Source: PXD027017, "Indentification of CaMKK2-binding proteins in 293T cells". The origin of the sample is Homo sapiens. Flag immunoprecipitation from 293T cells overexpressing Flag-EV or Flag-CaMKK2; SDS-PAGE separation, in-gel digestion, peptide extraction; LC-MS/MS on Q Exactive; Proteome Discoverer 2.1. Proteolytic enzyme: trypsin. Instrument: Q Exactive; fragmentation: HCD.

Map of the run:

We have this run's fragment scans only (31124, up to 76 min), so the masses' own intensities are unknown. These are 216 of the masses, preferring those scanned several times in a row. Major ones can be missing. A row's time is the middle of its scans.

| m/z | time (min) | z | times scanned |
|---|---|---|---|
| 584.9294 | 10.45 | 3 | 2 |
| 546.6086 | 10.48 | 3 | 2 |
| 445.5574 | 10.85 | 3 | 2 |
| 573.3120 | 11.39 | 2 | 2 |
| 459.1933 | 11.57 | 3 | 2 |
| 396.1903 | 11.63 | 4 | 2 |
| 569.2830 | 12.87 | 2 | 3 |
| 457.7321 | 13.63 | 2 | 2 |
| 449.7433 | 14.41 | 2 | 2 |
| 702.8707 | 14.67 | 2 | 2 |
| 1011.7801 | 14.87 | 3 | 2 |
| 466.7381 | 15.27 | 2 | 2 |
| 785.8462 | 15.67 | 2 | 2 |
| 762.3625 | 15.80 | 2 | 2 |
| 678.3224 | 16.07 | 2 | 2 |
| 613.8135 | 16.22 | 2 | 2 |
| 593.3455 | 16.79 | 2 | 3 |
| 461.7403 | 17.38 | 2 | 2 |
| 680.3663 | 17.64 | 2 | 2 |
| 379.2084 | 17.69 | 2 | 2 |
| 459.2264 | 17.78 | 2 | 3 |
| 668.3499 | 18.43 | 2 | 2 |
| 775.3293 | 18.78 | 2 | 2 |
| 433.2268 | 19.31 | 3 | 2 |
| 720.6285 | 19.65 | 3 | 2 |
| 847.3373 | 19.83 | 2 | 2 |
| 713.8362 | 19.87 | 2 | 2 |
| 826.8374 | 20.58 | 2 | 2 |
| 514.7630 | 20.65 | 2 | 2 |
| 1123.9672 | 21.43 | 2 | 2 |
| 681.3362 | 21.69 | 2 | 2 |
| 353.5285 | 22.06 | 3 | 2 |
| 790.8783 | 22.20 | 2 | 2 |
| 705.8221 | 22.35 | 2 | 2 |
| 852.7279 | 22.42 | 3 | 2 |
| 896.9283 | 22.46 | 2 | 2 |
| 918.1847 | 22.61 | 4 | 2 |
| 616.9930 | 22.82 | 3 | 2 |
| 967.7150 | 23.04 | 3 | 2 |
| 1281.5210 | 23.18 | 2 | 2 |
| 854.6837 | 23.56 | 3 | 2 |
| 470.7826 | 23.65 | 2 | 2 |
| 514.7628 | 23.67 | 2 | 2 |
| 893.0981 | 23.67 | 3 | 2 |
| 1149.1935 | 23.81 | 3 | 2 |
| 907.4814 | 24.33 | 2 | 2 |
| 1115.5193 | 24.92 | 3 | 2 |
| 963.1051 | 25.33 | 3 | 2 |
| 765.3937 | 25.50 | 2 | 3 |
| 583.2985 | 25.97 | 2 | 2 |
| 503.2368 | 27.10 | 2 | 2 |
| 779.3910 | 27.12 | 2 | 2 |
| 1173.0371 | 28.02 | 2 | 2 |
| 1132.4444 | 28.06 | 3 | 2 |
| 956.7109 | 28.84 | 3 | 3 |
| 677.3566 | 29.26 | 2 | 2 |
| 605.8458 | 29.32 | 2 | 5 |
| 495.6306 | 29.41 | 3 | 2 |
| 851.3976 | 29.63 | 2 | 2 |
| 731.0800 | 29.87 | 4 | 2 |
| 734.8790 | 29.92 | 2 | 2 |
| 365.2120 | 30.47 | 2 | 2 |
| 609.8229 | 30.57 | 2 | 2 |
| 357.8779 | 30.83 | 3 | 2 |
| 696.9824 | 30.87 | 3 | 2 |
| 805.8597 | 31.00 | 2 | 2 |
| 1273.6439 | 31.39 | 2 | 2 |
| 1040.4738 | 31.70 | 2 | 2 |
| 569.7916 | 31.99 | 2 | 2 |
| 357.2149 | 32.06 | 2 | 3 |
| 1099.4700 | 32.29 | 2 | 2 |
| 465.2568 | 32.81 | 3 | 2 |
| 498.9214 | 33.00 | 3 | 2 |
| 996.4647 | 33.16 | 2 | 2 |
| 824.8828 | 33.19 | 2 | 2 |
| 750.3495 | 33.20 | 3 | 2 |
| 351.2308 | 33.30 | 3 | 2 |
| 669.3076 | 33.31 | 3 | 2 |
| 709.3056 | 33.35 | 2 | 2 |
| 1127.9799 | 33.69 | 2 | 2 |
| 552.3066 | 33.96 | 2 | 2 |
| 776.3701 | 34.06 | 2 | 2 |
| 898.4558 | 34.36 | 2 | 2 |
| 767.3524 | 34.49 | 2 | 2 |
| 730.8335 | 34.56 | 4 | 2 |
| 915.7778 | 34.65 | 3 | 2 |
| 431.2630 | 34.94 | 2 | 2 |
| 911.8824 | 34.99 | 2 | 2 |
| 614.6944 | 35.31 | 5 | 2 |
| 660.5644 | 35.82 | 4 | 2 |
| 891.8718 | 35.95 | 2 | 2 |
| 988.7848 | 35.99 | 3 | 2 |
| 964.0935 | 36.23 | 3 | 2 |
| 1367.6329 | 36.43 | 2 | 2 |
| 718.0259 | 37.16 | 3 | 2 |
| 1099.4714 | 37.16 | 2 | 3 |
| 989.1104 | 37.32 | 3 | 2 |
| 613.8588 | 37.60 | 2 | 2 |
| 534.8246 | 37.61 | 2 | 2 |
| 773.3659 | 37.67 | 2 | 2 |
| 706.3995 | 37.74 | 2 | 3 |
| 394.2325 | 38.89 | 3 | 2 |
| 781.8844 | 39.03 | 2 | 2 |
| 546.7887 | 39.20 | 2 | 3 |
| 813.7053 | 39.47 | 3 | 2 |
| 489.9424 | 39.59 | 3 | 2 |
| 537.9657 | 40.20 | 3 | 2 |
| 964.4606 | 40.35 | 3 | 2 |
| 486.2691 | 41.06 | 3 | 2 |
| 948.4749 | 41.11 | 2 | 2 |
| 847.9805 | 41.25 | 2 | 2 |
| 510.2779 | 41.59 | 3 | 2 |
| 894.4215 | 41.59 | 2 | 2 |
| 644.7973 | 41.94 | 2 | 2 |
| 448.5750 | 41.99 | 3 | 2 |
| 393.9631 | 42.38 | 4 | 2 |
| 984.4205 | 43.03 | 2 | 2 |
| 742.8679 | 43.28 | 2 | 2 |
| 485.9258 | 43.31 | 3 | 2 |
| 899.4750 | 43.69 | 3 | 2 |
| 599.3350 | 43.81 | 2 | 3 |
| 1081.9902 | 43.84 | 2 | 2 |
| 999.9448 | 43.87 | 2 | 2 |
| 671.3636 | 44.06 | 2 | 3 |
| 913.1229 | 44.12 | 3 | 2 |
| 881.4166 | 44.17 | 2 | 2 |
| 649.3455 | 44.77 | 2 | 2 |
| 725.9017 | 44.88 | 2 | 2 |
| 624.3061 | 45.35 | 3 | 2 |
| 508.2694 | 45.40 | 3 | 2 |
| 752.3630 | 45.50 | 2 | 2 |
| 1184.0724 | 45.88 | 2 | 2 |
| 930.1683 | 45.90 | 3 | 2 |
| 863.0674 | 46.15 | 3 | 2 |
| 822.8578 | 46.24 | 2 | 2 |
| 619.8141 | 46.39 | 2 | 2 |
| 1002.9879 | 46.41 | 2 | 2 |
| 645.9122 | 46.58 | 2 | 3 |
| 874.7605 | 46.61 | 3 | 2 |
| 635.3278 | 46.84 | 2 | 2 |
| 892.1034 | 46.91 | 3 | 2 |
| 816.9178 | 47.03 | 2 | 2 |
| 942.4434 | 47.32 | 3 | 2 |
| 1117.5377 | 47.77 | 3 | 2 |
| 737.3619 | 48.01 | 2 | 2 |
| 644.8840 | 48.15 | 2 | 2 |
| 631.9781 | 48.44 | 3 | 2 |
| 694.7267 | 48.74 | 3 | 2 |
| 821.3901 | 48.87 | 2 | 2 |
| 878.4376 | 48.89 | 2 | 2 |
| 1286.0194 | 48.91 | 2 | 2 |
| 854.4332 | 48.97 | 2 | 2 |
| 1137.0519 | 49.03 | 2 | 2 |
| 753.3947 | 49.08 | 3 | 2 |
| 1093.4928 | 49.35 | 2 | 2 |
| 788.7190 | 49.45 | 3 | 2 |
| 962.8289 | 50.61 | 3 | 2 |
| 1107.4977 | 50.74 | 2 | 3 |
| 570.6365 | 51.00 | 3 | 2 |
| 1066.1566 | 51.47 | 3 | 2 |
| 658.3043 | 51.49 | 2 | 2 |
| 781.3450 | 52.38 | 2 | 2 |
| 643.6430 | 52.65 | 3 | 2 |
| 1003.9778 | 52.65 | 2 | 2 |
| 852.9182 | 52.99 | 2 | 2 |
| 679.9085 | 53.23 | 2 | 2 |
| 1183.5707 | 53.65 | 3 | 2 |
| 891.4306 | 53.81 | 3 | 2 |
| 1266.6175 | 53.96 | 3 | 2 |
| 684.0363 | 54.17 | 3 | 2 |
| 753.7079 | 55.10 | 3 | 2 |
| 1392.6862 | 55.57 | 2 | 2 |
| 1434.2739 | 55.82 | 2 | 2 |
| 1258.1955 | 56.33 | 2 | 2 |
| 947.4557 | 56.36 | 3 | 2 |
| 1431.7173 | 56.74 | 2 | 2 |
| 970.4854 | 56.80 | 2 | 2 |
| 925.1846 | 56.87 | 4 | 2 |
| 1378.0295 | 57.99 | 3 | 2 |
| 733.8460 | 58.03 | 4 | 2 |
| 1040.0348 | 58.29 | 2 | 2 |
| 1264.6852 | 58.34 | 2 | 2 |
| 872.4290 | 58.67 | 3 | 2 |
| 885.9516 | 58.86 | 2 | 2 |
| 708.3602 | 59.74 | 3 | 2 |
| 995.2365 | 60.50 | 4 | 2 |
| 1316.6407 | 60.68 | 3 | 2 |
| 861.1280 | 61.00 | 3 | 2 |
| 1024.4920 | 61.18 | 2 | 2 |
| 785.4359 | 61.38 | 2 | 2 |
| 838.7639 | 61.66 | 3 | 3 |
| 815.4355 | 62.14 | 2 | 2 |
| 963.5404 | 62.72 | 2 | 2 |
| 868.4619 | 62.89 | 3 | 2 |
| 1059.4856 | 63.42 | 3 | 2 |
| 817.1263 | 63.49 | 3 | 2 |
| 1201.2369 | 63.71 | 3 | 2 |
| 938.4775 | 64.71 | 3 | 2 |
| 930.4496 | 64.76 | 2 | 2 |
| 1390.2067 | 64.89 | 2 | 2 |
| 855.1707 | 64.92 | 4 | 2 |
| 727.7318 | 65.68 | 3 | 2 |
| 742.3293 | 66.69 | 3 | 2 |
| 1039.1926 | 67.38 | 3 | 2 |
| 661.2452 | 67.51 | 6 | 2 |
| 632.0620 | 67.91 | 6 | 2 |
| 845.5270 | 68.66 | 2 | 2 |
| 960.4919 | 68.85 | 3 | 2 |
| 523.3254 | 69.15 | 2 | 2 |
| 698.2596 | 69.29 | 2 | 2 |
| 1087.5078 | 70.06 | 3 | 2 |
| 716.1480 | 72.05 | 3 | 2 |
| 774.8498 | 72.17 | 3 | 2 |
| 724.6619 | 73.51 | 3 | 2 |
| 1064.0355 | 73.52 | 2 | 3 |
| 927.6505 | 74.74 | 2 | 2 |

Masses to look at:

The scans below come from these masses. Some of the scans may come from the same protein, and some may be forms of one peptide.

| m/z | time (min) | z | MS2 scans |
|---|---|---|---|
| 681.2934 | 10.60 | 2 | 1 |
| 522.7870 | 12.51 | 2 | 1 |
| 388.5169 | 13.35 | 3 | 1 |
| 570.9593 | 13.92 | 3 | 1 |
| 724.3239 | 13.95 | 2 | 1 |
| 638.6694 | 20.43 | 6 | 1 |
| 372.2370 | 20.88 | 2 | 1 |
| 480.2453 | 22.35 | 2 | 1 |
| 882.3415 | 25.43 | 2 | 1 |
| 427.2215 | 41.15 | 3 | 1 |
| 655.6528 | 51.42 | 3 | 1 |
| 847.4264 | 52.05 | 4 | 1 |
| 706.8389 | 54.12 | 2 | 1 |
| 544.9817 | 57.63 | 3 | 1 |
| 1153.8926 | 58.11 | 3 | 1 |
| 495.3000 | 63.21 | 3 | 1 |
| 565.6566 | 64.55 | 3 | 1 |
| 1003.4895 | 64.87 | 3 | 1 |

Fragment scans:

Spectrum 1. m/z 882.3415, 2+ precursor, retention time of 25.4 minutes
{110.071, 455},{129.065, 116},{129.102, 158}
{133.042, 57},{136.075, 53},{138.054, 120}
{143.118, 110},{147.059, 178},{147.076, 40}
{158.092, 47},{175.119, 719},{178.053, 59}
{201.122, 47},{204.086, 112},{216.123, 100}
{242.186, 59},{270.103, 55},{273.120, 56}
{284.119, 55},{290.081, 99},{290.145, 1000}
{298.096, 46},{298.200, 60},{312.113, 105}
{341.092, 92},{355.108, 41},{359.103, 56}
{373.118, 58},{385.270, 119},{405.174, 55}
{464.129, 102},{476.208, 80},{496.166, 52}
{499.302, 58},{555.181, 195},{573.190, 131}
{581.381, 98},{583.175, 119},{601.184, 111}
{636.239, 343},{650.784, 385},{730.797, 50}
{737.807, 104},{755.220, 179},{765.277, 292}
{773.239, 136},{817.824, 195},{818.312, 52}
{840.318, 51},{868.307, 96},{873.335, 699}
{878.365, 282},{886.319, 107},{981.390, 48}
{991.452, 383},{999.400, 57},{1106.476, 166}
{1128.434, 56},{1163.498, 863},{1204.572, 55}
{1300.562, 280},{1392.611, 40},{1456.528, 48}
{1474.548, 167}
Sequences that fit:
  EC[Carbamidomethyl]C[Propionamide]HGDLLEC[Carbamidomethyl]ADDR (prob. 90%)
Protein: Albumin (ALB, P02769, Bos taurus), a common contaminant
Ion assignments: 110.071 [imm H], 133.042 [imm C(cam)], 158.092 [y1-NH3], 175.119 [y1], 273.120 [y2-NH3], 284.119 [internal C[Propionamide]H-CO], 290.081 [b2], 290.145 [y2], 312.113 [internal C[Propionamide]H], 405.174 [y3], 464.129 [b3], 476.208 [y4], 573.190 [a4], 583.175 [b4-H2O], 601.184 [b4], 636.239 [y5], 650.784 [y11²⁺], 737.807 [y12²⁺], 755.220 [b6-H2O], 765.277 [y6], 773.239 [b6], 817.824 [y13²⁺], 868.307 [b7-H2O], 873.335 [parent-H2O²⁺], 878.365 [y7], 886.319 [b7], 981.390 [b8-H2O], 991.452 [y8], 999.400 [b8], 1106.476 [y9], 1128.434 [b9], 1163.498 [y10], 1300.562 [y11], 1456.528 [b12-H2O], 1474.548 [b12]

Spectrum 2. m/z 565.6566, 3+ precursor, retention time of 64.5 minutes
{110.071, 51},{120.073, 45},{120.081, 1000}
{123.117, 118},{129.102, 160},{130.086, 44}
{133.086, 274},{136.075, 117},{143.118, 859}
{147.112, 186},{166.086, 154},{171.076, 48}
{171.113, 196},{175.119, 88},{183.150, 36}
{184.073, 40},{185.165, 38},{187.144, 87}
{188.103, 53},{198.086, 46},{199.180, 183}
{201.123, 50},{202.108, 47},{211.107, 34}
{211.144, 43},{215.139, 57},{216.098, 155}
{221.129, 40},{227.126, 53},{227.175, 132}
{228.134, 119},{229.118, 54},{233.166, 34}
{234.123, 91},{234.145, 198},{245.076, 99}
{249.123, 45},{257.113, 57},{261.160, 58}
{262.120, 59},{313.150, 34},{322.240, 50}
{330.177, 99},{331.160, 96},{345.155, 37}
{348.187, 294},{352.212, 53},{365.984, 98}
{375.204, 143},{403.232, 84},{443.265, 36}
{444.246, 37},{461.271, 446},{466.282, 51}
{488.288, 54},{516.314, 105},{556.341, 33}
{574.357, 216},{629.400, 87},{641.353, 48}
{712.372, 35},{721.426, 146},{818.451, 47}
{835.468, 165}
Sequences that fit:
  GINTFTLLNFLINSK (prob. 99%)
Protein: Protein downstream neighbor of Son (DONSON, Q9NYP3)
Ion assignments: 120.081 [imm F], 129.102 [y1-H2O], 130.086 [y1-NH3], 143.118 [a2], 147.112 [y1], 166.086 [y3-NH3²⁺], 171.113 [b2], 187.144 [internal TL-CO], 188.103 [internal NT-CO], 198.086 [internal NT-H2O], 199.180 [internal LL-CO], 215.139 [internal TL], 216.098 [internal NT], 221.129 [internal TF-CO], 227.175 [internal LL], 228.134 [internal IN], 233.166 [internal FL-CO], 234.123 [internal NF-CO], 234.145 [y2], 249.123 [internal TF], 261.160 [internal FL], 262.120 [internal NF], 330.177 [y3-H2O], 331.160 [y3-NH3], 348.187 [y3], 352.212 [y6-H2O²⁺], 375.204 [internal LNF], 443.265 [y4-H2O], 444.246 [y4-NH3], 461.271 [y4], 488.288 [internal LLNF], 556.341 [y5-H2O], 574.357 [y5], 721.426 [y6], 835.468 [y7]

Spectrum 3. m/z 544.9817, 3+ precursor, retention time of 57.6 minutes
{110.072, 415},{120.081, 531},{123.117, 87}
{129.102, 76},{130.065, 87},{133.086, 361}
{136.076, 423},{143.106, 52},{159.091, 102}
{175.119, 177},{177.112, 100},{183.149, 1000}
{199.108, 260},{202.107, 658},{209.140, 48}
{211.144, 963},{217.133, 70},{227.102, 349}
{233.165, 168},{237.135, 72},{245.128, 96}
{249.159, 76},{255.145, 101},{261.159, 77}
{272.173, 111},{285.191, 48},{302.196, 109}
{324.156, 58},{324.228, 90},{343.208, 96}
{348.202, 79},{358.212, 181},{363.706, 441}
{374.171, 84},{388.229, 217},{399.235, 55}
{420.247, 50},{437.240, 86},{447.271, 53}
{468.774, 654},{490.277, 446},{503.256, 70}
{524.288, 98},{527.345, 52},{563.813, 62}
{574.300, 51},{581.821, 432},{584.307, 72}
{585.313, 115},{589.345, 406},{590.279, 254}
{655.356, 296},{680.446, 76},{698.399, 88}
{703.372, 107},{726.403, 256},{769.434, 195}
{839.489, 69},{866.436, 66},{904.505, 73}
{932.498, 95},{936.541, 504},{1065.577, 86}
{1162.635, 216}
Sequences that fit:
  LPLFPEPLHVFAPR (prob. 99%)
Protein: DNA (cytosine-5)-methyltransferase 1 (DNMT1, P26358)
Ion assignments: 110.072 [imm H], 120.081 [imm F], 175.119 [y1], 183.149 [a2], 199.108 [internal PE-CO], 209.140 [internal HV-CO], 211.144 [b2], 217.133 [internal FP-CO], 227.102 [internal PE], 233.165 [internal LF-CO], 237.135 [internal HV], 245.128 [internal FP], 255.145 [y2-NH3], 261.159 [internal LF], 272.173 [y2], 324.156 [internal PEP], 324.228 [b3], 343.208 [y3], 348.202 [internal PLH], 358.212 [internal PLF], 363.706 [y6²⁺], 374.171 [internal FPE], 420.247 [y7²⁺], 437.240 [y11³⁺], 447.271 [internal PLHV], 468.774 [y8²⁺], 490.277 [y4], 524.288 [y9-H2O²⁺], 574.300 [internal PEPLH], 581.821 [y10²⁺], 584.307 [internal PLFPE], 589.345 [y5], 655.356 [y11²⁺], 726.403 [y6], 839.489 [y7], 936.541 [y8], 1065.577 [y9], 1162.635 [y10]

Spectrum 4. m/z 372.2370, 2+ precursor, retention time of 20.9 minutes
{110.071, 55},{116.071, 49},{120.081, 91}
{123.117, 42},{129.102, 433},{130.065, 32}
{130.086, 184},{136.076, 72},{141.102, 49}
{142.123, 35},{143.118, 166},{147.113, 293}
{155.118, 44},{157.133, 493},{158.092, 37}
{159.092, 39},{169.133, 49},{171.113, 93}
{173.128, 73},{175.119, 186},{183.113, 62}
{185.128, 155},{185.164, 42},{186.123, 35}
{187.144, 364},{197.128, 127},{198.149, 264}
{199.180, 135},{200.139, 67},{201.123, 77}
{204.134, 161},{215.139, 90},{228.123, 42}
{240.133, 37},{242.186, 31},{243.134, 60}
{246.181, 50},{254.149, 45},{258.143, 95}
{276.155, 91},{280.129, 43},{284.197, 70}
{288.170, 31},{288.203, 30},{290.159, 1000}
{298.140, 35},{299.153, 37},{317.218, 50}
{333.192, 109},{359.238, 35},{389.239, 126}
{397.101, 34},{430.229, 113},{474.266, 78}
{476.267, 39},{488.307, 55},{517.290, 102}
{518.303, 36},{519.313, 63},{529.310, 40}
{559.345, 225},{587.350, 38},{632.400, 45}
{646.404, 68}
Sequences that fit:
  ALAVLEK (prob. 98%)
Protein: Rho GTPase-activating protein 17 (ARHGAP17, Q68EM7)
Ion assignments: 129.102 [y1-H2O], 130.086 [y1-NH3], 147.113 [y1], 157.133 [a2], 185.128 [b2], 258.143 [y2-H2O], 276.155 [y2], 284.197 [internal LAV], 389.239 [y3], 488.307 [y4], 559.345 [y5]

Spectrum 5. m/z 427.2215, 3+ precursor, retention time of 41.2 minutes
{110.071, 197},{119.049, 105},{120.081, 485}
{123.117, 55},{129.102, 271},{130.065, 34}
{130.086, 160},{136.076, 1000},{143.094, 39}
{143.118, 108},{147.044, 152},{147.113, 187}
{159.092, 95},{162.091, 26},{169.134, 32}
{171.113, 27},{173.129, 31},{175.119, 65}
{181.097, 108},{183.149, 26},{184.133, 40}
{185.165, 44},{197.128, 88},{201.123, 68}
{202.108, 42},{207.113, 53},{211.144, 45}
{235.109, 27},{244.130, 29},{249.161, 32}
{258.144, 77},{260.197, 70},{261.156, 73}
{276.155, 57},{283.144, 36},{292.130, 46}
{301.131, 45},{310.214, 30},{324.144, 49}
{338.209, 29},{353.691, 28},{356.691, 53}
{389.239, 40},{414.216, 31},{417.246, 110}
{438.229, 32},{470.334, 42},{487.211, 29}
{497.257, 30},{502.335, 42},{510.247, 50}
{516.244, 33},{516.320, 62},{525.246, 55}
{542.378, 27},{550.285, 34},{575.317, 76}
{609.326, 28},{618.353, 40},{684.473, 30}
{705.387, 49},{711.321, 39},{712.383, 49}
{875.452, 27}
Sequences that fit:
  YQLYHWLEK (prob. 99%)
Protein: DmX-like protein 1 (DMXL1, Q9Y485)
Ion assignments: 110.071 [imm H], 129.102 [y1-H2O], 130.086 [y1-NH3], 136.076 [imm Y], 147.113 [y1], 159.092 [imm W], 258.144 [y2-H2O], 276.155 [y2], 292.130 [b2], 301.131 [internal YH], 324.144 [internal HW], 356.691 [y5²⁺], 389.239 [y3], 414.216 [internal LYH], 438.229 [y6²⁺], 487.211 [internal YHW], 550.285 [y8-NH3²⁺], 575.317 [y4], 712.383 [y5], 875.452 [y6]

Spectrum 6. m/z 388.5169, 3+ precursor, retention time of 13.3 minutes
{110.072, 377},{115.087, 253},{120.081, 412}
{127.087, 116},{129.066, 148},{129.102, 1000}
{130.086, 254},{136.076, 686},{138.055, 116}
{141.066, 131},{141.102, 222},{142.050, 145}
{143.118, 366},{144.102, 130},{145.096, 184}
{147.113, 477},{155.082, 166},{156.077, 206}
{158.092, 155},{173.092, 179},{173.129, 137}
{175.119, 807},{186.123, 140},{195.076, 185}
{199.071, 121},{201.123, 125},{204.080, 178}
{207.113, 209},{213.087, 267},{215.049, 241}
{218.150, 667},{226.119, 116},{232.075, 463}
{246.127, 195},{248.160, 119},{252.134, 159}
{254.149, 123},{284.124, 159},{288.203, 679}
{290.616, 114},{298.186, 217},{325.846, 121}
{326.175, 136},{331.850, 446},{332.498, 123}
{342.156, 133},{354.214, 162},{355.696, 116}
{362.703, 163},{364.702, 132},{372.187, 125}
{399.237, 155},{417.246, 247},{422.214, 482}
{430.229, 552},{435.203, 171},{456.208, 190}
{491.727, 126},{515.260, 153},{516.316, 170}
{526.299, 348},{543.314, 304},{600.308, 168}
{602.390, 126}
Sequences that fit:
  DTMSDLPEVR via the M+1 peak (prob. 20%)
  QDPASYAPDAK via the M+1 peak (prob. 5%)
  something unlisted (prob. 75%)
Protein: DNA (cytosine-5)-methyltransferase 1 (DNMT1, P26358), if the peptide is right
Ion assignments (first sequence): 158.092 [y1-NH3], 175.119 [y1], 199.071 [b2-H2O], 298.186 [y5-H2O²⁺], 355.696 [y6-H2O²⁺], 364.702 [y6²⁺], 515.260 [y9-H2O²⁺]

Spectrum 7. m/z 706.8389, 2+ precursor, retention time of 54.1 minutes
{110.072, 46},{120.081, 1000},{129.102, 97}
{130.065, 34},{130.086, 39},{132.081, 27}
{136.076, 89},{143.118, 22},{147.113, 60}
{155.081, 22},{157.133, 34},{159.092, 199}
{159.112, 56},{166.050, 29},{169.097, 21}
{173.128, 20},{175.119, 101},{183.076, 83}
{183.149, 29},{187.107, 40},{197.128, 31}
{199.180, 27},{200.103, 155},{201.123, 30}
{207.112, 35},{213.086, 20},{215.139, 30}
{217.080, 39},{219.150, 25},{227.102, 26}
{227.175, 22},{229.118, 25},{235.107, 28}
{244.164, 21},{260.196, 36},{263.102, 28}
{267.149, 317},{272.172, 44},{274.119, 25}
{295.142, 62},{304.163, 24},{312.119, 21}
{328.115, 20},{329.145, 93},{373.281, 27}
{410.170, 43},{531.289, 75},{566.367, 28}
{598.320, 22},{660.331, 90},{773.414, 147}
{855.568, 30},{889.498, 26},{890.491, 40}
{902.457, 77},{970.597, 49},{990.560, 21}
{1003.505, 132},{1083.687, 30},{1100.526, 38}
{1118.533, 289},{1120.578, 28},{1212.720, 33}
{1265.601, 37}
Sequences that fit:
  FFDTELENLER (prob. 99%)
Protein: Serine/threonine-protein kinase 10 (STK10, O94804)
Ion assignments: 120.081 [imm F], 175.119 [y1], 217.080 [internal DT], 235.107 [internal FD-CO], 263.102 [internal FD], 267.149 [a2], 295.142 [b2], 304.163 [y2], 410.170 [b3], 531.289 [y4], 660.331 [y5], 773.414 [y6], 902.457 [y7], 1003.505 [y8], 1100.526 [y9-H2O], 1118.533 [y9], 1265.601 [y10]

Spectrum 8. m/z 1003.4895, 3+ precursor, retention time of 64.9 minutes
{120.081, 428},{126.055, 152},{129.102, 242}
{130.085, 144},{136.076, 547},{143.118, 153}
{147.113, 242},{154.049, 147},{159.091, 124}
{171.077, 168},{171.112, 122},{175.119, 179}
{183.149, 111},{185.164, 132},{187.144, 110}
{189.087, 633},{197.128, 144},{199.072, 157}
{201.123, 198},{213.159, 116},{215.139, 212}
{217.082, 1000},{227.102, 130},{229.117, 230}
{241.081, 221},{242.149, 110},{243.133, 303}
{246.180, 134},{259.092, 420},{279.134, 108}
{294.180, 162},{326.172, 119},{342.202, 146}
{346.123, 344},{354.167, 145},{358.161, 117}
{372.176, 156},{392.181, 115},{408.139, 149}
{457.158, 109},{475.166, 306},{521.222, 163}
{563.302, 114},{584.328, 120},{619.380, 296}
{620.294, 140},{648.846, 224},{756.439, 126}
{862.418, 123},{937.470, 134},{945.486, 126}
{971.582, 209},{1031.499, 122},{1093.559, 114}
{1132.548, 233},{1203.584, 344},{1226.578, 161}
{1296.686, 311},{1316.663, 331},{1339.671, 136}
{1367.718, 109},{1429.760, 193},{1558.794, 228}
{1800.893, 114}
Sequences that fit:
  SEEELEDYIVEIEILATC[Carbamidomethyl]DHPYIVK via the M+1 peak (prob. 99%)
Protein: Serine/threonine-protein kinase 10 (STK10, O94804)
Ion assignments: 129.102 [y1-H2O], 130.085 [y1-NH3], 136.076 [imm Y], 147.113 [y1], 185.164 [internal IV-CO], 189.087 [a2], 199.072 [b2-H2O], 201.123 [internal VE-CO], 213.159 [internal IV], 215.139 [internal EL-CO], 217.082 [b2], 229.117 [internal VE], 241.081 [internal EE-H2O], 243.133 [internal EL], 246.180 [y2], 259.092 [internal EE], 342.202 [internal IVE], 346.123 [b3], 354.167 [internal EEL-H2O], 358.161 [internal LED], 372.176 [internal EEL], 392.181 [internal DYI], 408.139 [internal EDY], 457.158 [b4-H2O], 475.166 [b4], 521.222 [internal LEDY], 619.380 [y5], 756.439 [y6], 1031.499 [y8], 1132.548 [y9], 1203.584 [y10], 1316.663 [y11], 1429.760 [y12], 1558.794 [y13]

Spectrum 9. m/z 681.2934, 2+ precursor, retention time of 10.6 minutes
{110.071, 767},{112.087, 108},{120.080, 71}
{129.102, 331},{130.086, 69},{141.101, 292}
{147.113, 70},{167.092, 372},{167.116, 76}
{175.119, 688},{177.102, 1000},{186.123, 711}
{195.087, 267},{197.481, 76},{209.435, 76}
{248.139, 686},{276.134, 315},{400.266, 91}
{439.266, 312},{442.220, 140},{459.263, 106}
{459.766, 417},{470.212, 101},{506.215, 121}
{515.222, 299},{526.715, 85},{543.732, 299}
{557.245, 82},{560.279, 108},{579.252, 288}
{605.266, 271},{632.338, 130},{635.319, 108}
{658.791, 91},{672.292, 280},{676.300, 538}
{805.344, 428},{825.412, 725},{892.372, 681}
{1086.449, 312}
Sequences that fit:
  [Carbamidomethyl]-FAGHSEAGGGSGDR (prob. 85%)
  something unlisted (prob. 15%)
Protein: Serine/threonine-protein kinase PAK 4 (PAK4, O96013)
Ion assignments: 110.071 [imm H], 112.087 [imm R-NH3], 120.080 [imm F], 167.092 [internal GH-CO], 175.119 [y1], 177.102 [a1], 195.087 [internal GH], 248.139 [a2], 276.134 [b2], 442.220 [a4], 470.212 [b4], 506.215 [y11-H2O²⁺], 515.222 [y11²⁺], 543.732 [y12²⁺], 557.245 [b5], 579.252 [y13²⁺], 605.266 [y7], 672.292 [parent-H2O²⁺], 676.300 [y8], 805.344 [y9], 892.372 [y10], 1086.449 [y12]

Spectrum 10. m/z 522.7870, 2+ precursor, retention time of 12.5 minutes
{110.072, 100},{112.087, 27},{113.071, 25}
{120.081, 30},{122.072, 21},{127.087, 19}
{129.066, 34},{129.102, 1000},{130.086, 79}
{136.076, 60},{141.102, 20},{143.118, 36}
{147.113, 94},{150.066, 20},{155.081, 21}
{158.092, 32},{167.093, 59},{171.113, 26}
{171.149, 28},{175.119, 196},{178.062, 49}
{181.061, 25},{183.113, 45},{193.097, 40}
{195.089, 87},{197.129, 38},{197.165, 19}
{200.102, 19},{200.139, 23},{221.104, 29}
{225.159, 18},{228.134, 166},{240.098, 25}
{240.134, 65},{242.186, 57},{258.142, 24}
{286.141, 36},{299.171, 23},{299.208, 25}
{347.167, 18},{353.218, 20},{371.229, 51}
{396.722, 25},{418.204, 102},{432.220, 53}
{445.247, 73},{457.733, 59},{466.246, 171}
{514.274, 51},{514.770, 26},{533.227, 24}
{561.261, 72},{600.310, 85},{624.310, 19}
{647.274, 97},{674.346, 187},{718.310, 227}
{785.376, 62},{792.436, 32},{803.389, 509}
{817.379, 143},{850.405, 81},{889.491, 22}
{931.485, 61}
Sequences that fit:
  IKELEQER (prob. 99%)
Protein: Survival of motor neuron-related-splicing factor 30 (SMNDC1, O75940)
Ion assignments: 112.087 [imm R-NH3], 158.092 [y1-NH3], 175.119 [y1], 225.159 [b2-NH3], 242.186 [b2], 353.218 [b3-H2O], 371.229 [b3], 432.220 [y3], 457.733 [y7-NH3²⁺], 466.246 [y7²⁺], 514.274 [parent-NH3²⁺], 561.261 [y4], 674.346 [y5], 785.376 [y6-H2O], 803.389 [y6], 931.485 [y7]

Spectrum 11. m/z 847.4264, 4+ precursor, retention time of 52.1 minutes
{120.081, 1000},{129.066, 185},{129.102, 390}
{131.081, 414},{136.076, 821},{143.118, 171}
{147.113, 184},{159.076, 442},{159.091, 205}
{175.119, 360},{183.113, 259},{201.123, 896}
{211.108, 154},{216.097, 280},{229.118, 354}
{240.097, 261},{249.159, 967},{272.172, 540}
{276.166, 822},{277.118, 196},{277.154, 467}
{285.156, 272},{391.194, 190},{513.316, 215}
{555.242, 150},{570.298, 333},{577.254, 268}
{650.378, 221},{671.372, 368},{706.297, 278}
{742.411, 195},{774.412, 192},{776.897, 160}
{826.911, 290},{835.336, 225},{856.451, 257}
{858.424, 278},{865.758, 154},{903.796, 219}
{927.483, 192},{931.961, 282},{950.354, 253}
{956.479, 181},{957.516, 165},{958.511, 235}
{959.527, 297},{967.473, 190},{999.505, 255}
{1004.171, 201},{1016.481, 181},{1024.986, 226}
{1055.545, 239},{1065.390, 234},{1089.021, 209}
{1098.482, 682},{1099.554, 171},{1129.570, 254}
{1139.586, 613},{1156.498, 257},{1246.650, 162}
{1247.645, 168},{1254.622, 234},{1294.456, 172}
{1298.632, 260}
Sequences that fit: none found

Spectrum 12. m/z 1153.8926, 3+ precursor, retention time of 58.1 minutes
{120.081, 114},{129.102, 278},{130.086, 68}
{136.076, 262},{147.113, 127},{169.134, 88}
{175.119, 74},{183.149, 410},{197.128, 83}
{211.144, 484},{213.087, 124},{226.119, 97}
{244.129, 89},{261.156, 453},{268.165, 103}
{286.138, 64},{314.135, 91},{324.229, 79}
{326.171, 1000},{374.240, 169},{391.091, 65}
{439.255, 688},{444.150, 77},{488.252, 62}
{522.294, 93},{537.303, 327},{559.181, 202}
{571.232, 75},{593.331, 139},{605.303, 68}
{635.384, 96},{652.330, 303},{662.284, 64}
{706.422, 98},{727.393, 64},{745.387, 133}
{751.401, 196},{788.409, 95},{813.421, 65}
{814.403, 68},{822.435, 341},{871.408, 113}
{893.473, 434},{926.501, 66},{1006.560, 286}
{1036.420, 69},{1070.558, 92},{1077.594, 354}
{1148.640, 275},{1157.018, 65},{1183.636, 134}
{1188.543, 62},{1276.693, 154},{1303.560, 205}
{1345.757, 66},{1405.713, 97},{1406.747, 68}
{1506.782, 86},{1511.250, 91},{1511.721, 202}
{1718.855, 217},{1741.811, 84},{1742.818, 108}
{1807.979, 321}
Sequences that fit: not identified

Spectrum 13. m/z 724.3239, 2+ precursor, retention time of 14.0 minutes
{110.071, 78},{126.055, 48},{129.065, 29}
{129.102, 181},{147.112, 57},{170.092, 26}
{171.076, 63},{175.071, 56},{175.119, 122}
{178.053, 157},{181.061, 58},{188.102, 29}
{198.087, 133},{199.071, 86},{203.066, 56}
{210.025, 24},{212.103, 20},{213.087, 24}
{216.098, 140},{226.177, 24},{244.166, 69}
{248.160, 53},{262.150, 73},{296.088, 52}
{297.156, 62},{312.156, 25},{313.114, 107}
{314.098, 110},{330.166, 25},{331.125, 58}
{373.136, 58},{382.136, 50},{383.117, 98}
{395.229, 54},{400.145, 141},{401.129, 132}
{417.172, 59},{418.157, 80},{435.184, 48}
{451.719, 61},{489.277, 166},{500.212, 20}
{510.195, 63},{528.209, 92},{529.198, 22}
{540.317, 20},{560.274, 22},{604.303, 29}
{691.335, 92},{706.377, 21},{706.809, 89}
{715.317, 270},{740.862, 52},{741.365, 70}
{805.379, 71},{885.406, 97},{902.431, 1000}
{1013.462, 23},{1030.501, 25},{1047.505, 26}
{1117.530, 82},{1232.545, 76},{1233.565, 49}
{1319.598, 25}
Sequences that fit:
  QSDSQPNSDNLSR (prob. 99%)
Protein: Pleckstrin homology domain-containing family A member 1 (PLEKHA1, Q9HB21)
Ion assignments: 175.071 [internal SD-CO], 175.119 [y1], 188.102 [a2], 198.087 [b2-H2O], 199.071 [b2-NH3], 203.066 [internal SD], 212.103 [internal PN], 216.098 [b2], 262.150 [y2], 313.114 [b3-H2O], 314.098 [b3-NH3], 331.125 [b3], 400.145 [b4-H2O], 401.129 [b4-NH3], 418.157 [b4], 451.719 [y8²⁺], 489.277 [y4], 528.209 [b5-H2O], 604.303 [y5], 691.335 [y6], 715.317 [parent-H2O²⁺], 805.379 [y7], 885.406 [y8-NH3], 902.431 [y8], 1013.462 [y9-NH3], 1030.501 [y9], 1117.530 [y10], 1232.545 [y11]

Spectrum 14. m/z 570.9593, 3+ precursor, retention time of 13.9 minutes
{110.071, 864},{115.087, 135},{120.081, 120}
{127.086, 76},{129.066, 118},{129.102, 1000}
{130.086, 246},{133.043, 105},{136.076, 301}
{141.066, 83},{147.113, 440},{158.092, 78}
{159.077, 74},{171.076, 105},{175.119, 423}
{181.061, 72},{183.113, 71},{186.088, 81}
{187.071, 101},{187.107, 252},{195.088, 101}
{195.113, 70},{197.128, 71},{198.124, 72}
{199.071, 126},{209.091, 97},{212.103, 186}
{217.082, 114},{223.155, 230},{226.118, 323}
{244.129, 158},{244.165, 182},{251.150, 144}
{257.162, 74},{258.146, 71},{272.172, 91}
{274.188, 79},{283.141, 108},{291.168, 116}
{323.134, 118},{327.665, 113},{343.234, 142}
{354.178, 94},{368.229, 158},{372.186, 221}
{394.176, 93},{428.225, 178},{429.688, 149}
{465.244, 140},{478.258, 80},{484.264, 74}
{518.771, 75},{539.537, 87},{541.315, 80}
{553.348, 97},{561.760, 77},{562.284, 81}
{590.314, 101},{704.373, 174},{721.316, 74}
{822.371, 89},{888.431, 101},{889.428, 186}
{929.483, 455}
Sequences that fit:
  DKQPNAQPQYLHGSK (prob. 99%)
Protein: Cytoplasmic FMR1-interacting protein 1 (CYFIP1, Q7L576)
Ion assignments: 110.071 [imm H], 129.102 [y1-H2O], 130.086 [y1-NH3], 136.076 [imm Y], 147.113 [y1], 226.118 [b2-H2O], 244.129 [b2], 283.141 [b5-H2O²⁺], 291.168 [y3], 327.665 [b6²⁺], 354.178 [b3-H2O], 372.186 [b3], 428.225 [y4], 465.244 [y8²⁺], 541.315 [y5], 704.373 [y6], 929.483 [y8]

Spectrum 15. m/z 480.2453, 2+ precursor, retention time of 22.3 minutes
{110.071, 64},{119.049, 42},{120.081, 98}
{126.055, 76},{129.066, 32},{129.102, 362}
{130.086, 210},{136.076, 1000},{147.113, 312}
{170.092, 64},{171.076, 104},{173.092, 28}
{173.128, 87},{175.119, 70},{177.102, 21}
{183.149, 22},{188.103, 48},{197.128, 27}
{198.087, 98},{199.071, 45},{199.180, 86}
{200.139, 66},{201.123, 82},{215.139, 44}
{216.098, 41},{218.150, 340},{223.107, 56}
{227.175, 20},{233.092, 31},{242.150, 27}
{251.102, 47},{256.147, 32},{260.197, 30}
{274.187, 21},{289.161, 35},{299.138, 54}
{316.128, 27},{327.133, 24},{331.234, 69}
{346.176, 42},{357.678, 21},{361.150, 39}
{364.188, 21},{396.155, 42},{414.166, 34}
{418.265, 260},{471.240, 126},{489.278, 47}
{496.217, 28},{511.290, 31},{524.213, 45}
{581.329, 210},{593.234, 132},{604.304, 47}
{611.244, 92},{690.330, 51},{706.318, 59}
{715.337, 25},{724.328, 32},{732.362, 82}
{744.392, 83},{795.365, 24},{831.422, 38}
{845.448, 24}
Sequences that fit:
  QSYYSIAK (prob. 99%)
Protein: Cullin-associated NEDD8-dissociated protein 1 (CAND1, Q86VP6)
Ion assignments: 129.102 [y1-H2O], 130.086 [y1-NH3], 136.076 [imm Y], 147.113 [y1], 188.103 [a2], 198.087 [b2-H2O], 199.071 [b2-NH3], 200.139 [y2-H2O], 201.123 [y2-NH3], 216.098 [b2], 218.150 [y2], 223.107 [internal SY-CO], 233.092 [internal SY-H2O], 251.102 [internal SY], 299.138 [internal YY-CO], 327.133 [internal YY], 331.234 [y3], 361.150 [b3-H2O], 364.188 [y6-NH3²⁺], 396.155 [internal SYY-H2O], 414.166 [internal SYY], 418.265 [y4], 471.240 [parent-H2O²⁺], 524.213 [b4-H2O], 581.329 [y5], 611.244 [b5-H2O], 724.328 [b6-H2O], 744.392 [y6], 795.365 [b7-H2O], 831.422 [y7]

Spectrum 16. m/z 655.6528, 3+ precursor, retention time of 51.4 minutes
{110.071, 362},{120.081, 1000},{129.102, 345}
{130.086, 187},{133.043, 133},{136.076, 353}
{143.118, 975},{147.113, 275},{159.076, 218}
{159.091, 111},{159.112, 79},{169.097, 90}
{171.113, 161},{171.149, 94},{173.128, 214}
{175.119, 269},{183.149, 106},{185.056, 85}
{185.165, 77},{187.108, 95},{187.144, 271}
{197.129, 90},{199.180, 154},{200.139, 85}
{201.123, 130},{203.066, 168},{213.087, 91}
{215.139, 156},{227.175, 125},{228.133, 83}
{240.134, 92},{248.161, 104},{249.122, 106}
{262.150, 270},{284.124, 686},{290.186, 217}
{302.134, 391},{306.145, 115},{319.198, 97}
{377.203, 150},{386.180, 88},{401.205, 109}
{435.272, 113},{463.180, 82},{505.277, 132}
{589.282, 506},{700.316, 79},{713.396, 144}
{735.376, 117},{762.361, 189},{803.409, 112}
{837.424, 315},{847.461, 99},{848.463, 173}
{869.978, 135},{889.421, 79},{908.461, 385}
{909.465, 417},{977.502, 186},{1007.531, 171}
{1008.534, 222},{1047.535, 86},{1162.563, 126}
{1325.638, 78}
Sequences that fit:
  [Carbamidomethyl]-LFTFHADIC[Carbamidomethyl]TLPDTEK (prob. 40%)
  something unlisted (prob. 60%)
Protein: Albumin (ALB, P02769, Bos taurus), a common contaminant, if the peptide is right
Ion assignments: 110.071 [imm H], 120.081 [imm F], 129.102 [y1-H2O], 130.086 [y1-NH3], 133.043 [imm C(cam)], 143.118 [a1], 147.113 [y1], 171.113 [b1], 290.186 [a2], 377.203 [y3], 386.180 [internal TFH], 589.282 [y5], 803.409 [y7], 889.421 [b7]

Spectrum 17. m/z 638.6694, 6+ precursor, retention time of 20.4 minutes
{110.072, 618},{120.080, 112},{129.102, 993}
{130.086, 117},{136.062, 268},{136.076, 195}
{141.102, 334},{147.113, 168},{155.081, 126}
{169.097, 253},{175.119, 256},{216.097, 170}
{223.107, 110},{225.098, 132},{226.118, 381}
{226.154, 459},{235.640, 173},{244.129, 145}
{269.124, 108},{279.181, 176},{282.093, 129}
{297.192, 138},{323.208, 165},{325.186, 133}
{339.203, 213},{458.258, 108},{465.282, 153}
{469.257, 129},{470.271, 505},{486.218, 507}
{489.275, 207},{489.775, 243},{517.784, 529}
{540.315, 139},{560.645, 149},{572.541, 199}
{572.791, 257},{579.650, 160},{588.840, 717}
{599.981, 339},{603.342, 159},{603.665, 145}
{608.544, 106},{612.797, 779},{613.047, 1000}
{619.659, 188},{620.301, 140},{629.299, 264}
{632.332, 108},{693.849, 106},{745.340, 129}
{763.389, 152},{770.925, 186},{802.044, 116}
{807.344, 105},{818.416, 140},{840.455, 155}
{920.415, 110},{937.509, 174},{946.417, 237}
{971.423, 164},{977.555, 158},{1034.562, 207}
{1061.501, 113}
Sequences that fit:
  KPAPAPPKPGNPPPGHPGGQSSSGTSQHPPSLSPKPPTR (prob. 60%)
  something unlisted (prob. 40%)
Protein: Rho GTPase-activating protein 17 (ARHGAP17, Q68EM7), if the peptide is right
Ion assignments: 110.072 [imm H], 175.119 [y1], 226.154 [b2], 235.640 [y4²⁺], 269.124 [internal PGN], 279.181 [b3-H2O], 297.192 [b3], 323.208 [internal PPK], 465.282 [b5], 470.271 [y4], 540.315 [y10²⁺], 588.840 [y11²⁺], 770.925 [b16²⁺]

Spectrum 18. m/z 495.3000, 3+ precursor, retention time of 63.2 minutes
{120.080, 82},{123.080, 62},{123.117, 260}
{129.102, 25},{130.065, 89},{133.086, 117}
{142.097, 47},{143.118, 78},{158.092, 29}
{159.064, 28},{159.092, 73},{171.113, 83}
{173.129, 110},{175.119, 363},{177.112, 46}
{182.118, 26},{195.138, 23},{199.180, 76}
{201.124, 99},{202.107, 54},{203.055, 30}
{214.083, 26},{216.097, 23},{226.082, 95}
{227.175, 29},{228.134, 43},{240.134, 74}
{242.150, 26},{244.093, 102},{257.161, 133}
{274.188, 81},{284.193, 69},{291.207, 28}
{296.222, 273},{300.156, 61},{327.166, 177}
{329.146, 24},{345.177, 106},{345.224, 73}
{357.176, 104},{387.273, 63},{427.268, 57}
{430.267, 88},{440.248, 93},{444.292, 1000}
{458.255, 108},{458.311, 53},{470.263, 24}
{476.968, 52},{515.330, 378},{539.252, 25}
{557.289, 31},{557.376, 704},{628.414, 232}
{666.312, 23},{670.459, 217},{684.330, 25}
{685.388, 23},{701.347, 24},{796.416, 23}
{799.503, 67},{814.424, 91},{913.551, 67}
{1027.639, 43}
Sequences that fit:
  ISGSILNELIGLVR (prob. 99%)
Protein: Cullin-associated NEDD8-dissociated protein 1 (CAND1, Q86VP6)
Ion assignments: 143.118 [internal IG-CO], 158.092 [y1-NH3], 171.113 [internal IG], 173.129 [a2], 175.119 [y1], 199.180 [internal IL-CO], 201.124 [b2], 216.097 [internal NE-CO], 226.082 [internal NE-H2O], 227.175 [internal IL], 228.134 [internal LN], 240.134 [b3-H2O], 244.093 [internal NE], 257.161 [y2-NH3], 274.188 [y2], 327.166 [b4-H2O], 345.177 [b4], 357.176 [internal LNE], 387.273 [y3], 427.268 [y4-NH3], 430.267 [a5], 440.248 [b5-H2O], 444.292 [y4], 458.255 [b5], 470.263 [internal ILNE], 557.376 [y5], 670.459 [y6], 685.388 [b7], 796.416 [b8-H2O], 799.503 [y7], 814.424 [b8], 913.551 [y8]

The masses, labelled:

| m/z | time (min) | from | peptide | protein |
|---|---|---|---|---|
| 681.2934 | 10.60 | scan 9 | [Carbamidomethyl]-FAGHSEAGGGSGDR | PAK4 |
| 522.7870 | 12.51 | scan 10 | IKELEQER | SMNDC1 |
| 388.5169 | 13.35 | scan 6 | DTMSDLPEVR via the M+1 peak (only a guess) | DNMT1, if the peptide is right |
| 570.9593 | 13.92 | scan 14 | DKQPNAQPQYLHGSK | CYFIP1 |
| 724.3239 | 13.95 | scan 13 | QSDSQPNSDNLSR | PLEKHA1 |
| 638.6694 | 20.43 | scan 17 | KPAPAPPKPGNPPPGHPGGQSSSGTSQHPPSLSPKPPTR (uncertain) | ARHGAP17, if the peptide is right |
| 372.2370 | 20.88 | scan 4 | ALAVLEK | ARHGAP17 |
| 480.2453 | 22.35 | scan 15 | QSYYSIAK | CAND1 |
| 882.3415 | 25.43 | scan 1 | EC[Carbamidomethyl]C[Propionamide]HGDLLEC[Carbamidomethyl]ADDR | ALB of Bos taurus, a contaminant |
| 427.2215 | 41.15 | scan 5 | YQLYHWLEK | DMXL1 |
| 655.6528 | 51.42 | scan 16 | [Carbamidomethyl]-LFTFHADIC[Carbamidomethyl]TLPDTEK (only a guess) | ALB of Bos taurus, a contaminant, if the peptide is right |
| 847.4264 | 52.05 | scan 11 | unassigned | - |
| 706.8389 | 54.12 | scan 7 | FFDTELENLER | STK10 |
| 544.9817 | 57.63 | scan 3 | LPLFPEPLHVFAPR | DNMT1 |
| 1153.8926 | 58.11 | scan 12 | unassigned | - |
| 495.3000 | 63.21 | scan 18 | ISGSILNELIGLVR | CAND1 |
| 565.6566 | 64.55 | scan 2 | GINTFTLLNFLINSK | DONSON |
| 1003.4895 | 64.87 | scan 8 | SEEELEDYIVEIEILATC[Carbamidomethyl]DHPYIVK via the M+1 peak | STK10 |

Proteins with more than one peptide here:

- Scans 7 and 8: 2 peptides of Serine/threonine-protein kinase 10 (STK10, O94804). These scans cover residues 71-95 and 608-618 of its 968 residues.
- Scans 15 and 18: 2 peptides of Cullin-associated NEDD8-dissociated protein 1 (CAND1, Q86VP6). These scans cover residues 730-743 and 794-801 of its 1230 residues.